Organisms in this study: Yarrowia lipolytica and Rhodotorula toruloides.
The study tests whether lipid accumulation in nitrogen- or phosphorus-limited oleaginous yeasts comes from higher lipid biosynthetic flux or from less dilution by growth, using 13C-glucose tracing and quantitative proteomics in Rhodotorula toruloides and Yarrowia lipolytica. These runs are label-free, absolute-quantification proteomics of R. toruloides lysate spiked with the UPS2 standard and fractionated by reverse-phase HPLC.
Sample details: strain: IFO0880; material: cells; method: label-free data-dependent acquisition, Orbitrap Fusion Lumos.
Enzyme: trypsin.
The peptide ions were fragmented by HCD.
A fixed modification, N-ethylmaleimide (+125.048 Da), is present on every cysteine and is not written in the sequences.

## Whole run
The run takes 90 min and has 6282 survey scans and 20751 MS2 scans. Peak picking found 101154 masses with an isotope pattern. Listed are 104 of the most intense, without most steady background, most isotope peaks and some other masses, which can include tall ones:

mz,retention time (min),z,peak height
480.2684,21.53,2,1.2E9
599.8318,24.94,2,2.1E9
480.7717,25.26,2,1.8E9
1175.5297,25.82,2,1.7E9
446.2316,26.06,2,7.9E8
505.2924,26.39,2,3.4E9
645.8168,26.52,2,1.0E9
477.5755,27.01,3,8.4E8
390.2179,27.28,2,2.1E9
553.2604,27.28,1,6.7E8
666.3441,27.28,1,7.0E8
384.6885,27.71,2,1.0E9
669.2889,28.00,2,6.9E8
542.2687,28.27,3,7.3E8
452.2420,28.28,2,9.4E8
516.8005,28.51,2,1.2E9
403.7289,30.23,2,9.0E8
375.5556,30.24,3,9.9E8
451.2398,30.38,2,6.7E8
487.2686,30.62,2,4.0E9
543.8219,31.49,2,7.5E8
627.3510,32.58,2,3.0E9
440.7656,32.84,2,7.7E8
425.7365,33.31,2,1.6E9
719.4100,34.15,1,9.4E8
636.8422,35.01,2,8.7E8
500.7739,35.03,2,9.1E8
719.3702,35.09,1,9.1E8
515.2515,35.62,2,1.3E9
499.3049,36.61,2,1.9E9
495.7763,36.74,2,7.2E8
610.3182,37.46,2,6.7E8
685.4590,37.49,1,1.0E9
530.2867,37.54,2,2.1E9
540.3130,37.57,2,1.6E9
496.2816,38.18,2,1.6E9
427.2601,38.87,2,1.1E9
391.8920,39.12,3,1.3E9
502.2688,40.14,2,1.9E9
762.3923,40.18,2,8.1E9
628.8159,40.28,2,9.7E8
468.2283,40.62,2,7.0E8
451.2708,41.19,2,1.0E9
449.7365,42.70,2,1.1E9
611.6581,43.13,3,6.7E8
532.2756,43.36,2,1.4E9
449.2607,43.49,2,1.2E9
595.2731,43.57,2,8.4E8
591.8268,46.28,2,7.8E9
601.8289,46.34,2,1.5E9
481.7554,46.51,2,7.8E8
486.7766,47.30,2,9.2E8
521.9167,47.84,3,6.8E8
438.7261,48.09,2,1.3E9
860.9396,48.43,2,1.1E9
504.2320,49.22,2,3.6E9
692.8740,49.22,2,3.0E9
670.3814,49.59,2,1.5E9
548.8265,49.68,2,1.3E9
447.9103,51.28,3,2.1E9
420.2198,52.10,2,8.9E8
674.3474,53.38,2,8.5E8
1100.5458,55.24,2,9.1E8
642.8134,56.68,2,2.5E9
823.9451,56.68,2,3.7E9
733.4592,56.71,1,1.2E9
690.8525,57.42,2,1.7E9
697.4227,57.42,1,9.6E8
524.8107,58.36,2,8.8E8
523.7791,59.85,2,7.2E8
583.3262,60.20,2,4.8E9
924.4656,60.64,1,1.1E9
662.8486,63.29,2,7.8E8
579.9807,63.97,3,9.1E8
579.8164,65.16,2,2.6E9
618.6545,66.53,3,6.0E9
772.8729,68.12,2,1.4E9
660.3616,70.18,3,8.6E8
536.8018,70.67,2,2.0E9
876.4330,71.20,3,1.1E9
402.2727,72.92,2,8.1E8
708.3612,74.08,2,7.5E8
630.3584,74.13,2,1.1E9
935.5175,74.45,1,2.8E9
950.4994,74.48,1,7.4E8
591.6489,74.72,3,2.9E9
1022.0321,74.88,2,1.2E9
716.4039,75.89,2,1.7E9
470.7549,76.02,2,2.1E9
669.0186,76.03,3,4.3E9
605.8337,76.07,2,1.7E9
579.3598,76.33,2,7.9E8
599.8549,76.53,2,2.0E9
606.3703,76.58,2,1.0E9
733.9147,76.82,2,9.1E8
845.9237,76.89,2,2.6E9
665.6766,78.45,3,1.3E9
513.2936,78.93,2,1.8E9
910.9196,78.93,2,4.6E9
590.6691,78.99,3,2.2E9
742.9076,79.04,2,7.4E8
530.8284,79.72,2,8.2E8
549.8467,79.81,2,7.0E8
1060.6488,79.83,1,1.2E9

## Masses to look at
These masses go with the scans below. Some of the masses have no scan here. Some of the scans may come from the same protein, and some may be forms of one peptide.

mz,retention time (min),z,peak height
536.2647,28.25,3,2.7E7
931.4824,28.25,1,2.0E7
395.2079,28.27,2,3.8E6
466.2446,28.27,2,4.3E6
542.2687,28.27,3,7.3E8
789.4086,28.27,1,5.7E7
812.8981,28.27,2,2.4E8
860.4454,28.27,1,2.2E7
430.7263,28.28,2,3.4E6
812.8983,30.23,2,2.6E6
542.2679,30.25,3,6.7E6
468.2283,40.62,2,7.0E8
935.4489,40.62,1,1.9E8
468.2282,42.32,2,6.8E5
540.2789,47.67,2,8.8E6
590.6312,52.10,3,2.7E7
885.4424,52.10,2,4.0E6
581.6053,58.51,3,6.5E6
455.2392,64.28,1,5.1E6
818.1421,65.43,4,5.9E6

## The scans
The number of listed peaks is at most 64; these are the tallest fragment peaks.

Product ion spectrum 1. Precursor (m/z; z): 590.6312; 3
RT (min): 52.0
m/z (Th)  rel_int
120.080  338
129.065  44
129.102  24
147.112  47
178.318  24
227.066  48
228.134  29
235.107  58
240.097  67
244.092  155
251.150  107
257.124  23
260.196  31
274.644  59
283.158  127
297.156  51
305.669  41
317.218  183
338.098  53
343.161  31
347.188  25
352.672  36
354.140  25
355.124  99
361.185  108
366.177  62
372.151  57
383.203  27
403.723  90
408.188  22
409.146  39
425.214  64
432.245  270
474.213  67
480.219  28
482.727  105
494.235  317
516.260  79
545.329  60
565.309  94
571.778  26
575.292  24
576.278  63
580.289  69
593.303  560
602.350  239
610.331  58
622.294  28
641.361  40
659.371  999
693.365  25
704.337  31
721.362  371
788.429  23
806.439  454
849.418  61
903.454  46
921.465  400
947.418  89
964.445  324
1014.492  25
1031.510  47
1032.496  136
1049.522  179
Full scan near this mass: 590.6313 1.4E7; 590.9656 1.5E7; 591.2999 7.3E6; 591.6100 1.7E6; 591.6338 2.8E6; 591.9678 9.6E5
Fragment annotation: y1 +K = 147.112, y2 +L = 260.196, y3 +G = 317.218, y4 +D = 432.245, y5 +L = 545.329, y6 +G = 602.350, y7 +G = 659.371, y8 +F = 806.439, y8²⁺ = 403.723, y9 +D = 921.465, y10 +Q = 1049.522, b2 +LH = 251.150, b3 +D = 366.177, b4 +Q = 494.235, b5 +V = 593.303, b5²⁺ = 297.156, b6 +Q = 721.362, b6²⁺ = 361.185, b7 +Q = 849.418, b7²⁺ = 425.214, b8 +D = 964.445, b8²⁺ = 482.727, y1-H2O = 129.102, y7-H2O = 641.361, y8-H2O = 788.429, y9-H2O = 903.454, y10-H2O = 1031.510, y10-NH3 = 1032.496, y10-H2O²⁺ = 516.260, y11-H2O²⁺ = 580.289, b5-H2O = 575.292, b5-NH3 = 576.278, b6-NH3 = 704.337, b6-NH3²⁺ = 352.672, b8-NH3 = 947.418, b8-NH3²⁺ = 474.213, a5 = 565.309, a6 = 693.365, int. QV = 228.134, int. DQ = 244.092, int. QQ = 257.124, int. DQV = 343.161, int. QQD = 372.151, int. HDQV = 480.219, immonium F = 120.080
Likeliest peptide: LHDQVQQDFGGLDGLK [99%]
From: Superoxide dismutase (AAT19DRAFT_15909, A0A2T0A5F0)

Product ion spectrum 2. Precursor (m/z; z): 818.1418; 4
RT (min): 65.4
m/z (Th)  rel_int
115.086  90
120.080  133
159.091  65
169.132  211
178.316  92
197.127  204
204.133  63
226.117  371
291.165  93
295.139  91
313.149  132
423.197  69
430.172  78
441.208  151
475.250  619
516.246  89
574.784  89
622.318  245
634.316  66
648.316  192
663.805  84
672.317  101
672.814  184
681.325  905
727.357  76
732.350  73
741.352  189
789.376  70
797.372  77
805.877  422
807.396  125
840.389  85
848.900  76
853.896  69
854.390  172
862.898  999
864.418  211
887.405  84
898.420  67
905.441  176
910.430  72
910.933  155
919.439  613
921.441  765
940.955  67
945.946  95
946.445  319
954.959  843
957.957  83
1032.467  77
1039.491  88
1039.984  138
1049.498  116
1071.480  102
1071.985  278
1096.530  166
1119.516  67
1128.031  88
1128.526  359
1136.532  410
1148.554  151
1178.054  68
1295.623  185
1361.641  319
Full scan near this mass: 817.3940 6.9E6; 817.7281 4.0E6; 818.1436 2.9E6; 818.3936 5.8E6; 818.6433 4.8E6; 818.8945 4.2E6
Fragment annotation: y2 +GK = 204.133, y3 +S = 291.165, y5 +PS = 475.250, y6 +F = 622.318, y8 +GQ = 807.396, y9 +G = 864.418, y10 +G = 921.441, y11 +Q = 1049.498, y12 +S = 1136.532, y14 +PQ = 1361.641, y14²⁺ = 681.325, b8 = 797.372, b11 +HTL = 1148.554, b11²⁺ = 574.784, b12 +F = 1295.623, b12²⁺ = 648.316, b13²⁺ +W = 741.352, b14²⁺ +E = 805.877, b15²⁺ +N = 862.898, b16²⁺ +L = 919.439, b17²⁺ +A = 954.959, y11-NH3 = 1032.467, y11-H2O²⁺ = 516.246, y14-H2O²⁺ = 672.317, y14-NH3²⁺ = 672.814, b13-H2O²⁺ = 732.350, b15-H2O²⁺ = 853.896, b15-NH3²⁺ = 854.390, b16-H2O²⁺ = 910.430, b16-NH3²⁺ = 910.933, b17-H2O²⁺ = 945.946, int. PQ = 226.117, int. PQS-H2O = 295.139, int. PQS = 313.149, int. WEN = 430.172, int. PQSQ = 441.208, immonium F = 120.080, immonium W = 159.091
Likeliest peptide: FNGGGHINHTLFWENLAPQSQGGGQFPSSGK [99%]
From: Superoxide dismutase (AAT19DRAFT_15909, A0A2T0A5F0)

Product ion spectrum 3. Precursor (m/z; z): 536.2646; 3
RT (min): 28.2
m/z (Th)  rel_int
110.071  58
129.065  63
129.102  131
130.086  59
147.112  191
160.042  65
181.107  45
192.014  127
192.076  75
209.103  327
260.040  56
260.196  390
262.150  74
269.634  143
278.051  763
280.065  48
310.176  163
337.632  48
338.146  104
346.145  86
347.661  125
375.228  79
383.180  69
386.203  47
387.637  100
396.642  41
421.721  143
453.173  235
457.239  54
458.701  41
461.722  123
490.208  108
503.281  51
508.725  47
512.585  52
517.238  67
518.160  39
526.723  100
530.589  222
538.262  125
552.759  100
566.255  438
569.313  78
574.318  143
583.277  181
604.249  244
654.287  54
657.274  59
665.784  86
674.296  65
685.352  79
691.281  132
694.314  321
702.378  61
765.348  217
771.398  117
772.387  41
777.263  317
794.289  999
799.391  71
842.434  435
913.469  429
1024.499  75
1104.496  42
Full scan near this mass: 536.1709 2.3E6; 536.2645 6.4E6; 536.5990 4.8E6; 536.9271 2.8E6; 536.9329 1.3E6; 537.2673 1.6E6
Fragment annotation: y1 +K = 147.112, y2 +I = 260.196, y4 +QD = 503.281, y5 +A = 574.318, y6 +Q = 702.378, y7 +S(-18.01) = 771.398, y7²⁺ = 386.203, y8 +A = 842.434, y8²⁺ = 421.721, y9 +A = 913.469, y9²⁺ = 457.239, y14³⁺ = 512.585, b2 +AH = 209.103, b3 +E = 338.146, b4 +D = 453.173, b5 +I = 566.255, b6 +Q = 694.314, b6²⁺ = 347.661, b7 +A = 765.348, b7²⁺ = 383.180, b10²⁺ +AS(-18.01)Q = 517.238, b11 +A = 1104.496, b11²⁺ = 552.759, b13²⁺ +QD = 674.296, y1-H2O = 129.102, y1-NH3 = 130.086, y6-NH3 = 685.352, y10-NH3 = 1024.499, b10-NH3²⁺ = 508.725, b13-NH3²⁺ = 665.784, a2 = 181.107, a5 = 538.262, parent-NH3³⁺ = 530.589, immonium H = 110.071
Likeliest peptide: AHEDIQAAS(-18.01)QAQDIK [90%]
From: Superoxide dismutase (AAT19DRAFT_15909, A0A2T0A5F0)

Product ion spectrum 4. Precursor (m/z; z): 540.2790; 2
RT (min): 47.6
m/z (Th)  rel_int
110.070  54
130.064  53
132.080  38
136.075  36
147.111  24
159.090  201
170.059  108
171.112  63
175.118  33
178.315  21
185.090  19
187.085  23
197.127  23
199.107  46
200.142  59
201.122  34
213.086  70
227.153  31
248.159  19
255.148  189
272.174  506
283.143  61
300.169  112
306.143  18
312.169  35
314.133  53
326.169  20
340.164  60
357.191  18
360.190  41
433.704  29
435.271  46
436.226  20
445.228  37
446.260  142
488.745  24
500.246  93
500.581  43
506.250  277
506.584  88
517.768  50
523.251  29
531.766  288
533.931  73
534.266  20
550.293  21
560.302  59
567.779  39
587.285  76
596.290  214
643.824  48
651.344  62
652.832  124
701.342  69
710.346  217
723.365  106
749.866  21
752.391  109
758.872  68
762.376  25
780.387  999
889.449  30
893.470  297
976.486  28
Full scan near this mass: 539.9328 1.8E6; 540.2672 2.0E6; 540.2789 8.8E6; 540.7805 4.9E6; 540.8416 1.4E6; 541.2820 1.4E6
Fragment annotation: y1 +K = 147.111, y2 +T = 248.159, y4 +PT = 446.260, y5 +N = 560.302, y6 +Y = 723.365, y7 +G = 780.387, y8 +L = 893.470, b2 +WL = 300.169, b3 +G = 357.191, y7-H2O = 762.376, a2 = 272.174, parent-NH3²⁺ = 531.766, int. LG = 171.112, int. PT = 199.107, immonium Y = 136.075, immonium W = 159.090
Likeliest peptide: WLGYNPTTK [99%]
From: Superoxide dismutase (AAT19DRAFT_15909, A0A2T0A5F0)

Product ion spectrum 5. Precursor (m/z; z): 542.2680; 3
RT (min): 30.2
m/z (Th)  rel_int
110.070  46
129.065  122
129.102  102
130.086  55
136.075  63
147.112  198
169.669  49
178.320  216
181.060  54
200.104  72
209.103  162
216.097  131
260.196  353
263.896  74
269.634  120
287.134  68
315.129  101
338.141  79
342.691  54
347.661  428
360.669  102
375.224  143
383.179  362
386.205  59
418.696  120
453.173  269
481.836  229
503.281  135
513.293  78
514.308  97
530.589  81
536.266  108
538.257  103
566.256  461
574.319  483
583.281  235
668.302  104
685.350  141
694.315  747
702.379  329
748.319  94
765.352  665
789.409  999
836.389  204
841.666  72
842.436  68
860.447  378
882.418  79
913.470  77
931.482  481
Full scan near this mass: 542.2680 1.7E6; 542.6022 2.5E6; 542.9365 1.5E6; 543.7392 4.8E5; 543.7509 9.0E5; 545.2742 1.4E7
Compared with scan 3, this peptide measures about 18.01 Da heavier. Recurring here: scan 3's b6²⁺, b7, b7²⁺, y1, y2, y4, y5 and y6. Moved by the same mass: scan 3's y7 to 789.409, y8 to 860.447, y9 to 931.482.
Fragment annotation: y1 +K = 147.112, y2 +I = 260.196, y3 +D = 375.224, y4 +Q = 503.281, y5 +A = 574.319, y6 +Q = 702.379, y7 +S = 789.409, y8 +A = 860.447, y9 +A = 931.482, b2 +AH = 209.103, b3 +E = 338.141, b4 +D = 453.173, b5 +I = 566.256, b6 +Q = 694.315, b6²⁺ = 347.661, b7 +A = 765.352, b7²⁺ = 383.179, b8 +A = 836.389, b8²⁺ = 418.696, y1-H2O = 129.102, y1-NH3 = 130.086, y6-NH3 = 685.350, y6-H2O²⁺ = 342.691, y7-H2O²⁺ = 386.205, y8-H2O = 842.436, y9-H2O = 913.470, b7-NH3 = 748.319, parent-H2O³⁺ = 536.266, int. QA = 200.104, int. SQ = 216.097, int. ASQ = 287.134, int. AQD = 315.129, immonium H = 110.070
Likeliest peptide: AHEDIQAASQAQDIK [99%]
From: Superoxide dismutase (AAT19DRAFT_15909, A0A2T0A5F0)

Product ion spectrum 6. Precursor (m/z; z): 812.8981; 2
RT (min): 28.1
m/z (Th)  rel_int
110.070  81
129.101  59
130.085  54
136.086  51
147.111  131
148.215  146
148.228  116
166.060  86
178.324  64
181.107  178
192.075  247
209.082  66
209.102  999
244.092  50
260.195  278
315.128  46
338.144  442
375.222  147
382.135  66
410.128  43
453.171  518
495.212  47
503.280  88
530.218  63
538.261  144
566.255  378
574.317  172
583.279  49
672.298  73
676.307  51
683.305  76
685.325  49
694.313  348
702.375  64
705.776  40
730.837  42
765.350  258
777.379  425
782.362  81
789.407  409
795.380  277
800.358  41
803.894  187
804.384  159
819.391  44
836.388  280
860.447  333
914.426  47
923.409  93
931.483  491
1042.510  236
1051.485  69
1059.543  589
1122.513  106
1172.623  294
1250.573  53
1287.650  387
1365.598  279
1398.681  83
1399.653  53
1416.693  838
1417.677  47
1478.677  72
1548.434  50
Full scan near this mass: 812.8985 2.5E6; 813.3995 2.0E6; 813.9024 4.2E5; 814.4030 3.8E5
The same neutral mass as scan 5, in a different charge state, but 2 min earlier. Recurring here: scan 5's y2, y3, y4, y5, y6, y7, y8 and y9.
Fragment annotation: y1 +K = 147.111, y2 +I = 260.195, y3 +D = 375.222, y4 +Q = 503.280, y5 +A = 574.317, y6 +Q = 702.375, y7 +S = 789.407, y8 +A = 860.447, y9 +A = 931.483, y10 +Q = 1059.543, y11 +I = 1172.623, y12 +D = 1287.650, y13 +E = 1416.693, y14²⁺ +H = 777.379, b2 +AH = 209.102, b3 +E = 338.144, b4 +D = 453.171, b5 +I = 566.255, b6 +Q = 694.313, b7 +A = 765.350, b8 +A = 836.388, b9 +S = 923.409, b10 +Q = 1051.485, b11 +A = 1122.513, b12 +Q = 1250.573, b13 +D = 1365.598, b13²⁺ = 683.305, b14 +I = 1478.677, y1-H2O = 129.101, y1-NH3 = 130.085, y10-NH3 = 1042.510, y13-H2O = 1398.681, y13-NH3 = 1399.653, b6-H2O = 676.307, b14-H2O²⁺ = 730.837, a2 = 181.107, a5 = 538.261, parent-H2O²⁺ = 803.894, parent-NH3²⁺ = 804.384, int. QD = 244.092, int. AQD = 315.128, int. HED = 382.135, immonium H = 110.070
Likeliest peptide: AHEDIQAASQAQDIK [99%]
From: Superoxide dismutase (AAT19DRAFT_15909, A0A2T0A5F0)

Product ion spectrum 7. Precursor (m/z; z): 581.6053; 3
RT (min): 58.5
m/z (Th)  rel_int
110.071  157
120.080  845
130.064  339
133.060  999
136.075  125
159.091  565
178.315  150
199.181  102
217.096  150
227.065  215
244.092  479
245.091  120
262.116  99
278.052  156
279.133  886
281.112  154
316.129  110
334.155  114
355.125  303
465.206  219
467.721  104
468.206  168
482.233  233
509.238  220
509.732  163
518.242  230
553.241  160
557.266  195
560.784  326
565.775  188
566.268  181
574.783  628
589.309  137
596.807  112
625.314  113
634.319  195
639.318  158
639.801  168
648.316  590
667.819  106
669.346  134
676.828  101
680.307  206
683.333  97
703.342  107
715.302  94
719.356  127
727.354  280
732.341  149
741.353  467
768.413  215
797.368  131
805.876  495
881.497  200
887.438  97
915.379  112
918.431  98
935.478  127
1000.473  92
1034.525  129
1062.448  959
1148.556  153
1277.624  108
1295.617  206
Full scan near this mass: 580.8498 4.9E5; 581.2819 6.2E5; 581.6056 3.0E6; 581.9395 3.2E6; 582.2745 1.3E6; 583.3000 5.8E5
Against scan 2, this peptide measures about 1526.74 Da lighter. Recurring here: scan 2's b8, b11, b11²⁺, b12, b12²⁺, b13²⁺ and b14²⁺.
Fragment annotation: y1 +N = 133.060, b2 +FN = 262.116, b7 = 683.333, b8 +N = 797.368, b9²⁺ +H = 467.721, b10²⁺ +T = 518.242, b11 +L = 1148.556, b11²⁺ = 574.783, b12 +F = 1295.617, b12²⁺ = 648.316, b13²⁺ +W = 741.353, b14²⁺ +E = 805.876, y2-H2O = 244.092, y7-NH3²⁺ = 465.206, b2-NH3 = 245.091, b10-H2O²⁺ = 509.238, b10-NH3²⁺ = 509.732, b11-H2O²⁺ = 565.775, b11-NH3²⁺ = 566.268, b12-H2O = 1277.624, b12-H2O²⁺ = 639.318, b12-NH3²⁺ = 639.801, b13-H2O²⁺ = 732.341, int. WE = 316.129, int. FW = 334.155, immonium H = 110.071, immonium F = 120.080, immonium W = 159.091
Likeliest peptide: FNGGGHINHTLFWEN [99%]
From: Superoxide dismutase (AAT19DRAFT_15909, A0A2T0A5F0)

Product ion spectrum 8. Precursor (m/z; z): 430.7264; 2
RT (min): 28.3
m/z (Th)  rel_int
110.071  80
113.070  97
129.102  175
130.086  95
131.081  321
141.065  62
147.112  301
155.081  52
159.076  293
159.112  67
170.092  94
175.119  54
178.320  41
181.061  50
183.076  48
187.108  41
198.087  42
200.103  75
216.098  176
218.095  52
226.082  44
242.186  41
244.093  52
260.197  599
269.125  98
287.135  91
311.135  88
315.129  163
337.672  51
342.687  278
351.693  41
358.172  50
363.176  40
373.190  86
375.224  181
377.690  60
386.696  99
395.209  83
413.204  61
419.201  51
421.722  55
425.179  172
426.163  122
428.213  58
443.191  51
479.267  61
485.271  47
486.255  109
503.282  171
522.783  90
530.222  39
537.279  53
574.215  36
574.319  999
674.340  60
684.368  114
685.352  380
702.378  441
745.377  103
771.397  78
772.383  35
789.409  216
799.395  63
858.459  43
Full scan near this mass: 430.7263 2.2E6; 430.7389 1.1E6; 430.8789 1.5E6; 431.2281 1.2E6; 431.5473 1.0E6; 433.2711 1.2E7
Against scan 6, the neutral mass is about 764.34 Da lighter. The two peak together, so the shorter may have broken off the longer in the ion source. The peaks in common include scan 6's y1, y2, y3, y4, y5, y6 and y7. Moved by the same mass, divided by the ion's charge: that scan's b10 to 287.135 (b3 here), b11 to 358.172 (b4 here), y14²⁺ to 395.209 (y7²⁺ here).
Fragment annotation: y1 +K = 147.112, y2 +I = 260.197, y3 +D = 375.224, y4 +Q = 503.282, y5 +A = 574.319, y6 +Q = 702.378, y6²⁺ = 351.693, y7 +S = 789.409, y7²⁺ = 395.209, b2 +AS = 159.076, b3 +Q = 287.135, b4 +A = 358.172, y1-H2O = 129.102, y1-NH3 = 130.086, y2-H2O = 242.186, y4-H2O = 485.271, y4-NH3 = 486.255, y6-H2O = 684.368, y6-NH3 = 685.352, y6-H2O²⁺ = 342.687, y7-H2O = 771.397, y7-NH3 = 772.383, y7-NH3²⁺ = 386.696, b2-H2O = 141.065, b3-H2O = 269.125, a2 = 131.081, parent-H2O²⁺ = 421.722, int. SQ-H2O = 198.087, int. QA = 200.103, int. SQ = 216.098, int. QD = 244.093, int. AQD = 315.129, int. AQDI = 428.213, int. QAQD = 443.191
Likeliest peptide: ASQAQDIK [99%]
From: Superoxide dismutase (AAT19DRAFT_15909, A0A2T0A5F0)

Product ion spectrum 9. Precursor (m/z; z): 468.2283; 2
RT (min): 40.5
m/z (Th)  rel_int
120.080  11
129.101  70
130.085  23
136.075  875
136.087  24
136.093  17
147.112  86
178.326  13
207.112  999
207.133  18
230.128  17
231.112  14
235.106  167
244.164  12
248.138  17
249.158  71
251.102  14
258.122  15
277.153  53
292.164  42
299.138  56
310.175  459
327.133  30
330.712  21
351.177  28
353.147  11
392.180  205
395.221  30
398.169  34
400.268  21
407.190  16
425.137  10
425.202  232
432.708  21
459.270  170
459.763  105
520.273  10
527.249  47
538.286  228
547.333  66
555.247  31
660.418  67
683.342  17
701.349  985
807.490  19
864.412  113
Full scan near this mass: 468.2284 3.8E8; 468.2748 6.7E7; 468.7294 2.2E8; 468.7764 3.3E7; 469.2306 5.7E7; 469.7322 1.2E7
Fragment annotation: y1 +K = 147.112, y2 +Y = 310.175, y3 +D = 425.202, y4 +I = 538.286, y5 +Y = 701.349, y5²⁺ = 351.177, y6 +Y = 864.412, y6²⁺ = 432.708, b2 +AY = 235.106, b3 +Y = 398.169, y1-H2O = 129.101, y1-NH3 = 130.085, y2-H2O = 292.164, y3-H2O = 407.190, y4-H2O = 520.273, y5-H2O = 683.342, a2 = 207.112, int. YI-CO = 249.158, int. YI = 277.153, int. YY-CO = 299.138, int. YY = 327.133, int. YID = 392.180, int. YYID = 555.247, immonium Y = 136.075
Likeliest peptide: AYYIDYK [99%]
From: Superoxide dismutase (AAT19DRAFT_15909, A0A2T0A5F0)

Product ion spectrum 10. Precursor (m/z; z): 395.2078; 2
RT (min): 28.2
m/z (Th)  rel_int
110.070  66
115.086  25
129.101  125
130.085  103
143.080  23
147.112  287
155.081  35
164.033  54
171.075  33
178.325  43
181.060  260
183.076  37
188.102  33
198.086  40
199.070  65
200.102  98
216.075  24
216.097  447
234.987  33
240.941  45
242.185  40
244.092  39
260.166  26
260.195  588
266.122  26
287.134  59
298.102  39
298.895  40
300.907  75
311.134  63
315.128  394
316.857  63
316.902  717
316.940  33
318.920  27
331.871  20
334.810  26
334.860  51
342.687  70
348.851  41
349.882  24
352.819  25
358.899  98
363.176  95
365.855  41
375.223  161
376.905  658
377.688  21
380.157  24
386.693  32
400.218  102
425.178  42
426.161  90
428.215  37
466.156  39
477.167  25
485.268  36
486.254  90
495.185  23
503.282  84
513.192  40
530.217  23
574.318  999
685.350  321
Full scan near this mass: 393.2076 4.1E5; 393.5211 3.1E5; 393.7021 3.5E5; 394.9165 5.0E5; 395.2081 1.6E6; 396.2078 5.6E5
Against scan 8, this peptide measures about 71.04 Da lighter. The two peak together, so the shorter may have broken off the longer in the ion source. Recurring here: scan 8's y1, y2, y3, y4 and y5. Shifted by that mass: that scan's b3 to 216.097 (b2 here), b4 to 287.134 (b3 here).
Fragment annotation: y1 +K = 147.112, y2 +I = 260.195, y3 +D = 375.223, y4 +Q = 503.282, y5 +A = 574.318, b2 +SQ = 216.097, b3 +A = 287.134, b5 +QD = 530.217, y1-H2O = 129.101, y1-NH3 = 130.085, y2-H2O = 242.185, y4-H2O = 485.268, y4-NH3 = 486.254, y6-NH3 = 685.350, y6-H2O²⁺ = 342.687, b2-H2O = 198.086, b2-NH3 = 199.070, b5-NH3 = 513.192, a2 = 188.102, parent-NH3²⁺ = 386.693, int. QA = 200.102, int. QD = 244.092, int. AQD = 315.128, int. AQDI = 428.215
Likeliest peptide: SQAQDIK [99%]
From: Superoxide dismutase (AAT19DRAFT_15909, A0A2T0A5F0)

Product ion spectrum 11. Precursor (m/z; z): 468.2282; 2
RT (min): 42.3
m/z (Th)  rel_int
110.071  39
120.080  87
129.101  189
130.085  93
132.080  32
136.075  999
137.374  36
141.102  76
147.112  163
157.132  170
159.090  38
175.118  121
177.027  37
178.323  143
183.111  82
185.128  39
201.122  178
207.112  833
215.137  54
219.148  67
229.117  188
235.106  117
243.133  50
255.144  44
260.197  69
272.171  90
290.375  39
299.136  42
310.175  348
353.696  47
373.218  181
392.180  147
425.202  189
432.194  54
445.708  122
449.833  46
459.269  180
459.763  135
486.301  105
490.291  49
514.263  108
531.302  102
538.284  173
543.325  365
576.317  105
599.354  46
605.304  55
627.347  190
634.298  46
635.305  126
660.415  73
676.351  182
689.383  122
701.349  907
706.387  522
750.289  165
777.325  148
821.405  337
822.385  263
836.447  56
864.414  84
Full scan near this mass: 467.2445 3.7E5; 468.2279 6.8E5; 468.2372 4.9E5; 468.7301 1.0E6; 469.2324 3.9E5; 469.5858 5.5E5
The same precursor as scan 9, but 2 min later. The peaks in common include scan 9's b2, y1, y2, y3, y4, y5 and y6.
Fragment annotation: y1 +K = 147.112, y2 +Y = 310.175, y3 +D = 425.202, y4 +I = 538.284, y5 +Y = 701.349, y6 +Y = 864.414, b2 +AY = 235.106, y1-H2O = 129.101, y1-NH3 = 130.085, a2 = 207.112, int. YID = 392.180, immonium Y = 136.075
Likeliest peptide: AYYIDYK [99%]
From: Superoxide dismutase (AAT19DRAFT_15909, A0A2T0A5F0)

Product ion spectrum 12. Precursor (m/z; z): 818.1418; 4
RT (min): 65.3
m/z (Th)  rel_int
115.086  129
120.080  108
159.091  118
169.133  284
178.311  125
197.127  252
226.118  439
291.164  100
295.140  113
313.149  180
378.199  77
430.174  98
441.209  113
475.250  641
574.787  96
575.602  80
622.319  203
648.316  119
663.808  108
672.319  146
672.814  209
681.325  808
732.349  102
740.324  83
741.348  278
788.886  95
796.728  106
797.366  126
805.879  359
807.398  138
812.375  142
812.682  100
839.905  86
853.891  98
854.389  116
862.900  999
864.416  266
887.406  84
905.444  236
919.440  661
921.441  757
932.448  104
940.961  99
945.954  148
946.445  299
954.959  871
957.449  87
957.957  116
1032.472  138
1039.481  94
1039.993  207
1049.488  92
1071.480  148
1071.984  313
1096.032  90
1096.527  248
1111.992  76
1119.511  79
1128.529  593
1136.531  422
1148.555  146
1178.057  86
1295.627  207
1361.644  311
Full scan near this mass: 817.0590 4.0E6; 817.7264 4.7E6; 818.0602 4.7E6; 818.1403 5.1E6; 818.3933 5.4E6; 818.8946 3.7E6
Same precursor as scan 2 and at about the same time. Recurring here: that scan's y5, y6, y8, y9, y10, y12, y14 and y14²⁺.
Fragment annotation: y3 +SGK = 291.164, y4 +S = 378.199, y5 +P = 475.250, y6 +F = 622.319, y8 +GQ = 807.398, y9 +G = 864.416, y10 +G = 921.441, y12 +SQ = 1136.531, y14 +PQ = 1361.644, y14²⁺ = 681.325, b8 = 797.366, b11 +HTL = 1148.555, b11²⁺ = 574.787, b12 +F = 1295.627, b12²⁺ = 648.316, b14²⁺ +WE = 805.879, b15²⁺ +N = 862.900, b15³⁺ = 575.602, b16²⁺ +L = 919.440, b17²⁺ +A = 954.959, b26³⁺ = 932.448, y11-NH3 = 1032.472, y12-NH3 = 1119.511, y14-H2O²⁺ = 672.319, y14-NH3²⁺ = 672.814, b13-H2O²⁺ = 732.349, b15-H2O²⁺ = 853.891, b15-NH3²⁺ = 854.389, b17-H2O²⁺ = 945.954, int. PQ = 226.118, int. PQS-H2O = 295.140, int. PQS = 313.149, int. WEN = 430.174, int. PQSQ = 441.209, immonium F = 120.080, immonium W = 159.091
Likeliest peptide: FNGGGHINHTLFWENLAPQSQGGGQFPSSGK [99%]
From: Superoxide dismutase (AAT19DRAFT_15909, A0A2T0A5F0)

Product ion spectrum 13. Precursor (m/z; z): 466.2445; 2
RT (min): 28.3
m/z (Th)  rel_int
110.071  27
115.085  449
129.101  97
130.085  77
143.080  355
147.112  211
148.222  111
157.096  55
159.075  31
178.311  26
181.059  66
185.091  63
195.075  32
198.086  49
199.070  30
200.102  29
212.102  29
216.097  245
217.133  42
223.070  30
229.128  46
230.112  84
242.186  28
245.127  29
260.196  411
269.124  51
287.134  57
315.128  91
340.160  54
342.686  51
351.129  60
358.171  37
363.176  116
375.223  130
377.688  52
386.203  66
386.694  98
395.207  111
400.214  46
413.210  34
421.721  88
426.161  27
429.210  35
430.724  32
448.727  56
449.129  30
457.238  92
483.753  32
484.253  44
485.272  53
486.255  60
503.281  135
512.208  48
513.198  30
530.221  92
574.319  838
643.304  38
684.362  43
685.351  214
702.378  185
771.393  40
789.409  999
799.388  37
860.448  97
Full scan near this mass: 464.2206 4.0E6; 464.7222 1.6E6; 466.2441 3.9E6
Compared with scan 8, the neutral mass is about 71.04 Da heavier. The two peak together, so the shorter may have broken off the longer in the ion source. Recurring here: scan 8's y1, y2, y3, y4, y5, y6, y7 and y7²⁺. Moved by the same mass: scan 8's b2 to 230.112 (b3 here), b3 to 358.171 (b4 here), b4 to 429.210 (b5 here).
Fragment annotation: y1 +K = 147.112, y2 +I = 260.196, y3 +D = 375.223, y4 +Q = 503.281, y5 +A = 574.319, y6 +Q = 702.378, y7 +S = 789.409, y7²⁺ = 395.207, y8 +A = 860.448, y8²⁺ = 430.724, b2 +AA = 143.080, b3 +S = 230.112, b4 +Q = 358.171, b5 +A = 429.210, y1-H2O = 129.101, y1-NH3 = 130.085, y2-H2O = 242.186, y4-H2O = 485.272, y4-NH3 = 486.255, y6-H2O = 684.362, y6-NH3 = 685.351, y6-H2O²⁺ = 342.686, y7-H2O = 771.393, y7-H2O²⁺ = 386.203, y7-NH3²⁺ = 386.694, y8-H2O²⁺ = 421.721, b3-H2O = 212.102, b4-H2O = 340.160, a2 = 115.085, parent-H2O²⁺ = 457.238, int. AS = 159.075, int. SQ-H2O = 198.086, int. QA = 200.102, int. SQ = 216.097, int. ASQ-H2O = 269.124, int. ASQ = 287.134, int. AQD = 315.128
Likeliest peptide: AASQAQDIK [99%]
From: Superoxide dismutase (AAT19DRAFT_15909, A0A2T0A5F0)

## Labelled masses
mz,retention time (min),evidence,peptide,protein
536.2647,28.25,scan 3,AHEDIQAAS(-18.01)QAQDIK,Superoxide dismutase (A0A2T0A5F0)
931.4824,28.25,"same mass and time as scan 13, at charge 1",AASQAQDIK,Superoxide dismutase (A0A2T0A5F0)
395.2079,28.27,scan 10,SQAQDIK,Superoxide dismutase (A0A2T0A5F0)
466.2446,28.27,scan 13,AASQAQDIK,Superoxide dismutase (A0A2T0A5F0)
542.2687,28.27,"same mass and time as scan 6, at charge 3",AHEDIQAASQAQDIK,Superoxide dismutase (A0A2T0A5F0)
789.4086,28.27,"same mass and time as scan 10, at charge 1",SQAQDIK,Superoxide dismutase (A0A2T0A5F0)
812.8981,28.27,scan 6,AHEDIQAASQAQDIK,Superoxide dismutase (A0A2T0A5F0)
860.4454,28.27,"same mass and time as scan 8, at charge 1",ASQAQDIK,Superoxide dismutase (A0A2T0A5F0)
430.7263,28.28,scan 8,ASQAQDIK,Superoxide dismutase (A0A2T0A5F0)
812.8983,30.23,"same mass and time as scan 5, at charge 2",AHEDIQAASQAQDIK,Superoxide dismutase (A0A2T0A5F0)
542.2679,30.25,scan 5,AHEDIQAASQAQDIK,Superoxide dismutase (A0A2T0A5F0)
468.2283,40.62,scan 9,AYYIDYK,Superoxide dismutase (A0A2T0A5F0)
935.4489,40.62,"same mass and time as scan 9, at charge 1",AYYIDYK,Superoxide dismutase (A0A2T0A5F0)
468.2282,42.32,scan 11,AYYIDYK,Superoxide dismutase (A0A2T0A5F0)
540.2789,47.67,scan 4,WLGYNPTTK,Superoxide dismutase (A0A2T0A5F0)
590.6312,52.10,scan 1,LHDQVQQDFGGLDGLK,Superoxide dismutase (A0A2T0A5F0)
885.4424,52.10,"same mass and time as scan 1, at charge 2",LHDQVQQDFGGLDGLK,Superoxide dismutase (A0A2T0A5F0)
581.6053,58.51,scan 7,FNGGGHINHTLFWEN,Superoxide dismutase (A0A2T0A5F0)
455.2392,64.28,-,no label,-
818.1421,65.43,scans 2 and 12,FNGGGHINHTLFWENLAPQSQGGGQFPSSGK,Superoxide dismutase (A0A2T0A5F0)

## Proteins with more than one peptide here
- Scans 1, 2, 3, 4, 5, 6, 7, 8, 9, 10, 11, 12 and 13: 9 peptides of Superoxide dismutase (AAT19DRAFT_15909, A0A2T0A5F0). These scans cover residues 56-70, 81-127, 144-152 and 180-186 of its 212 residues.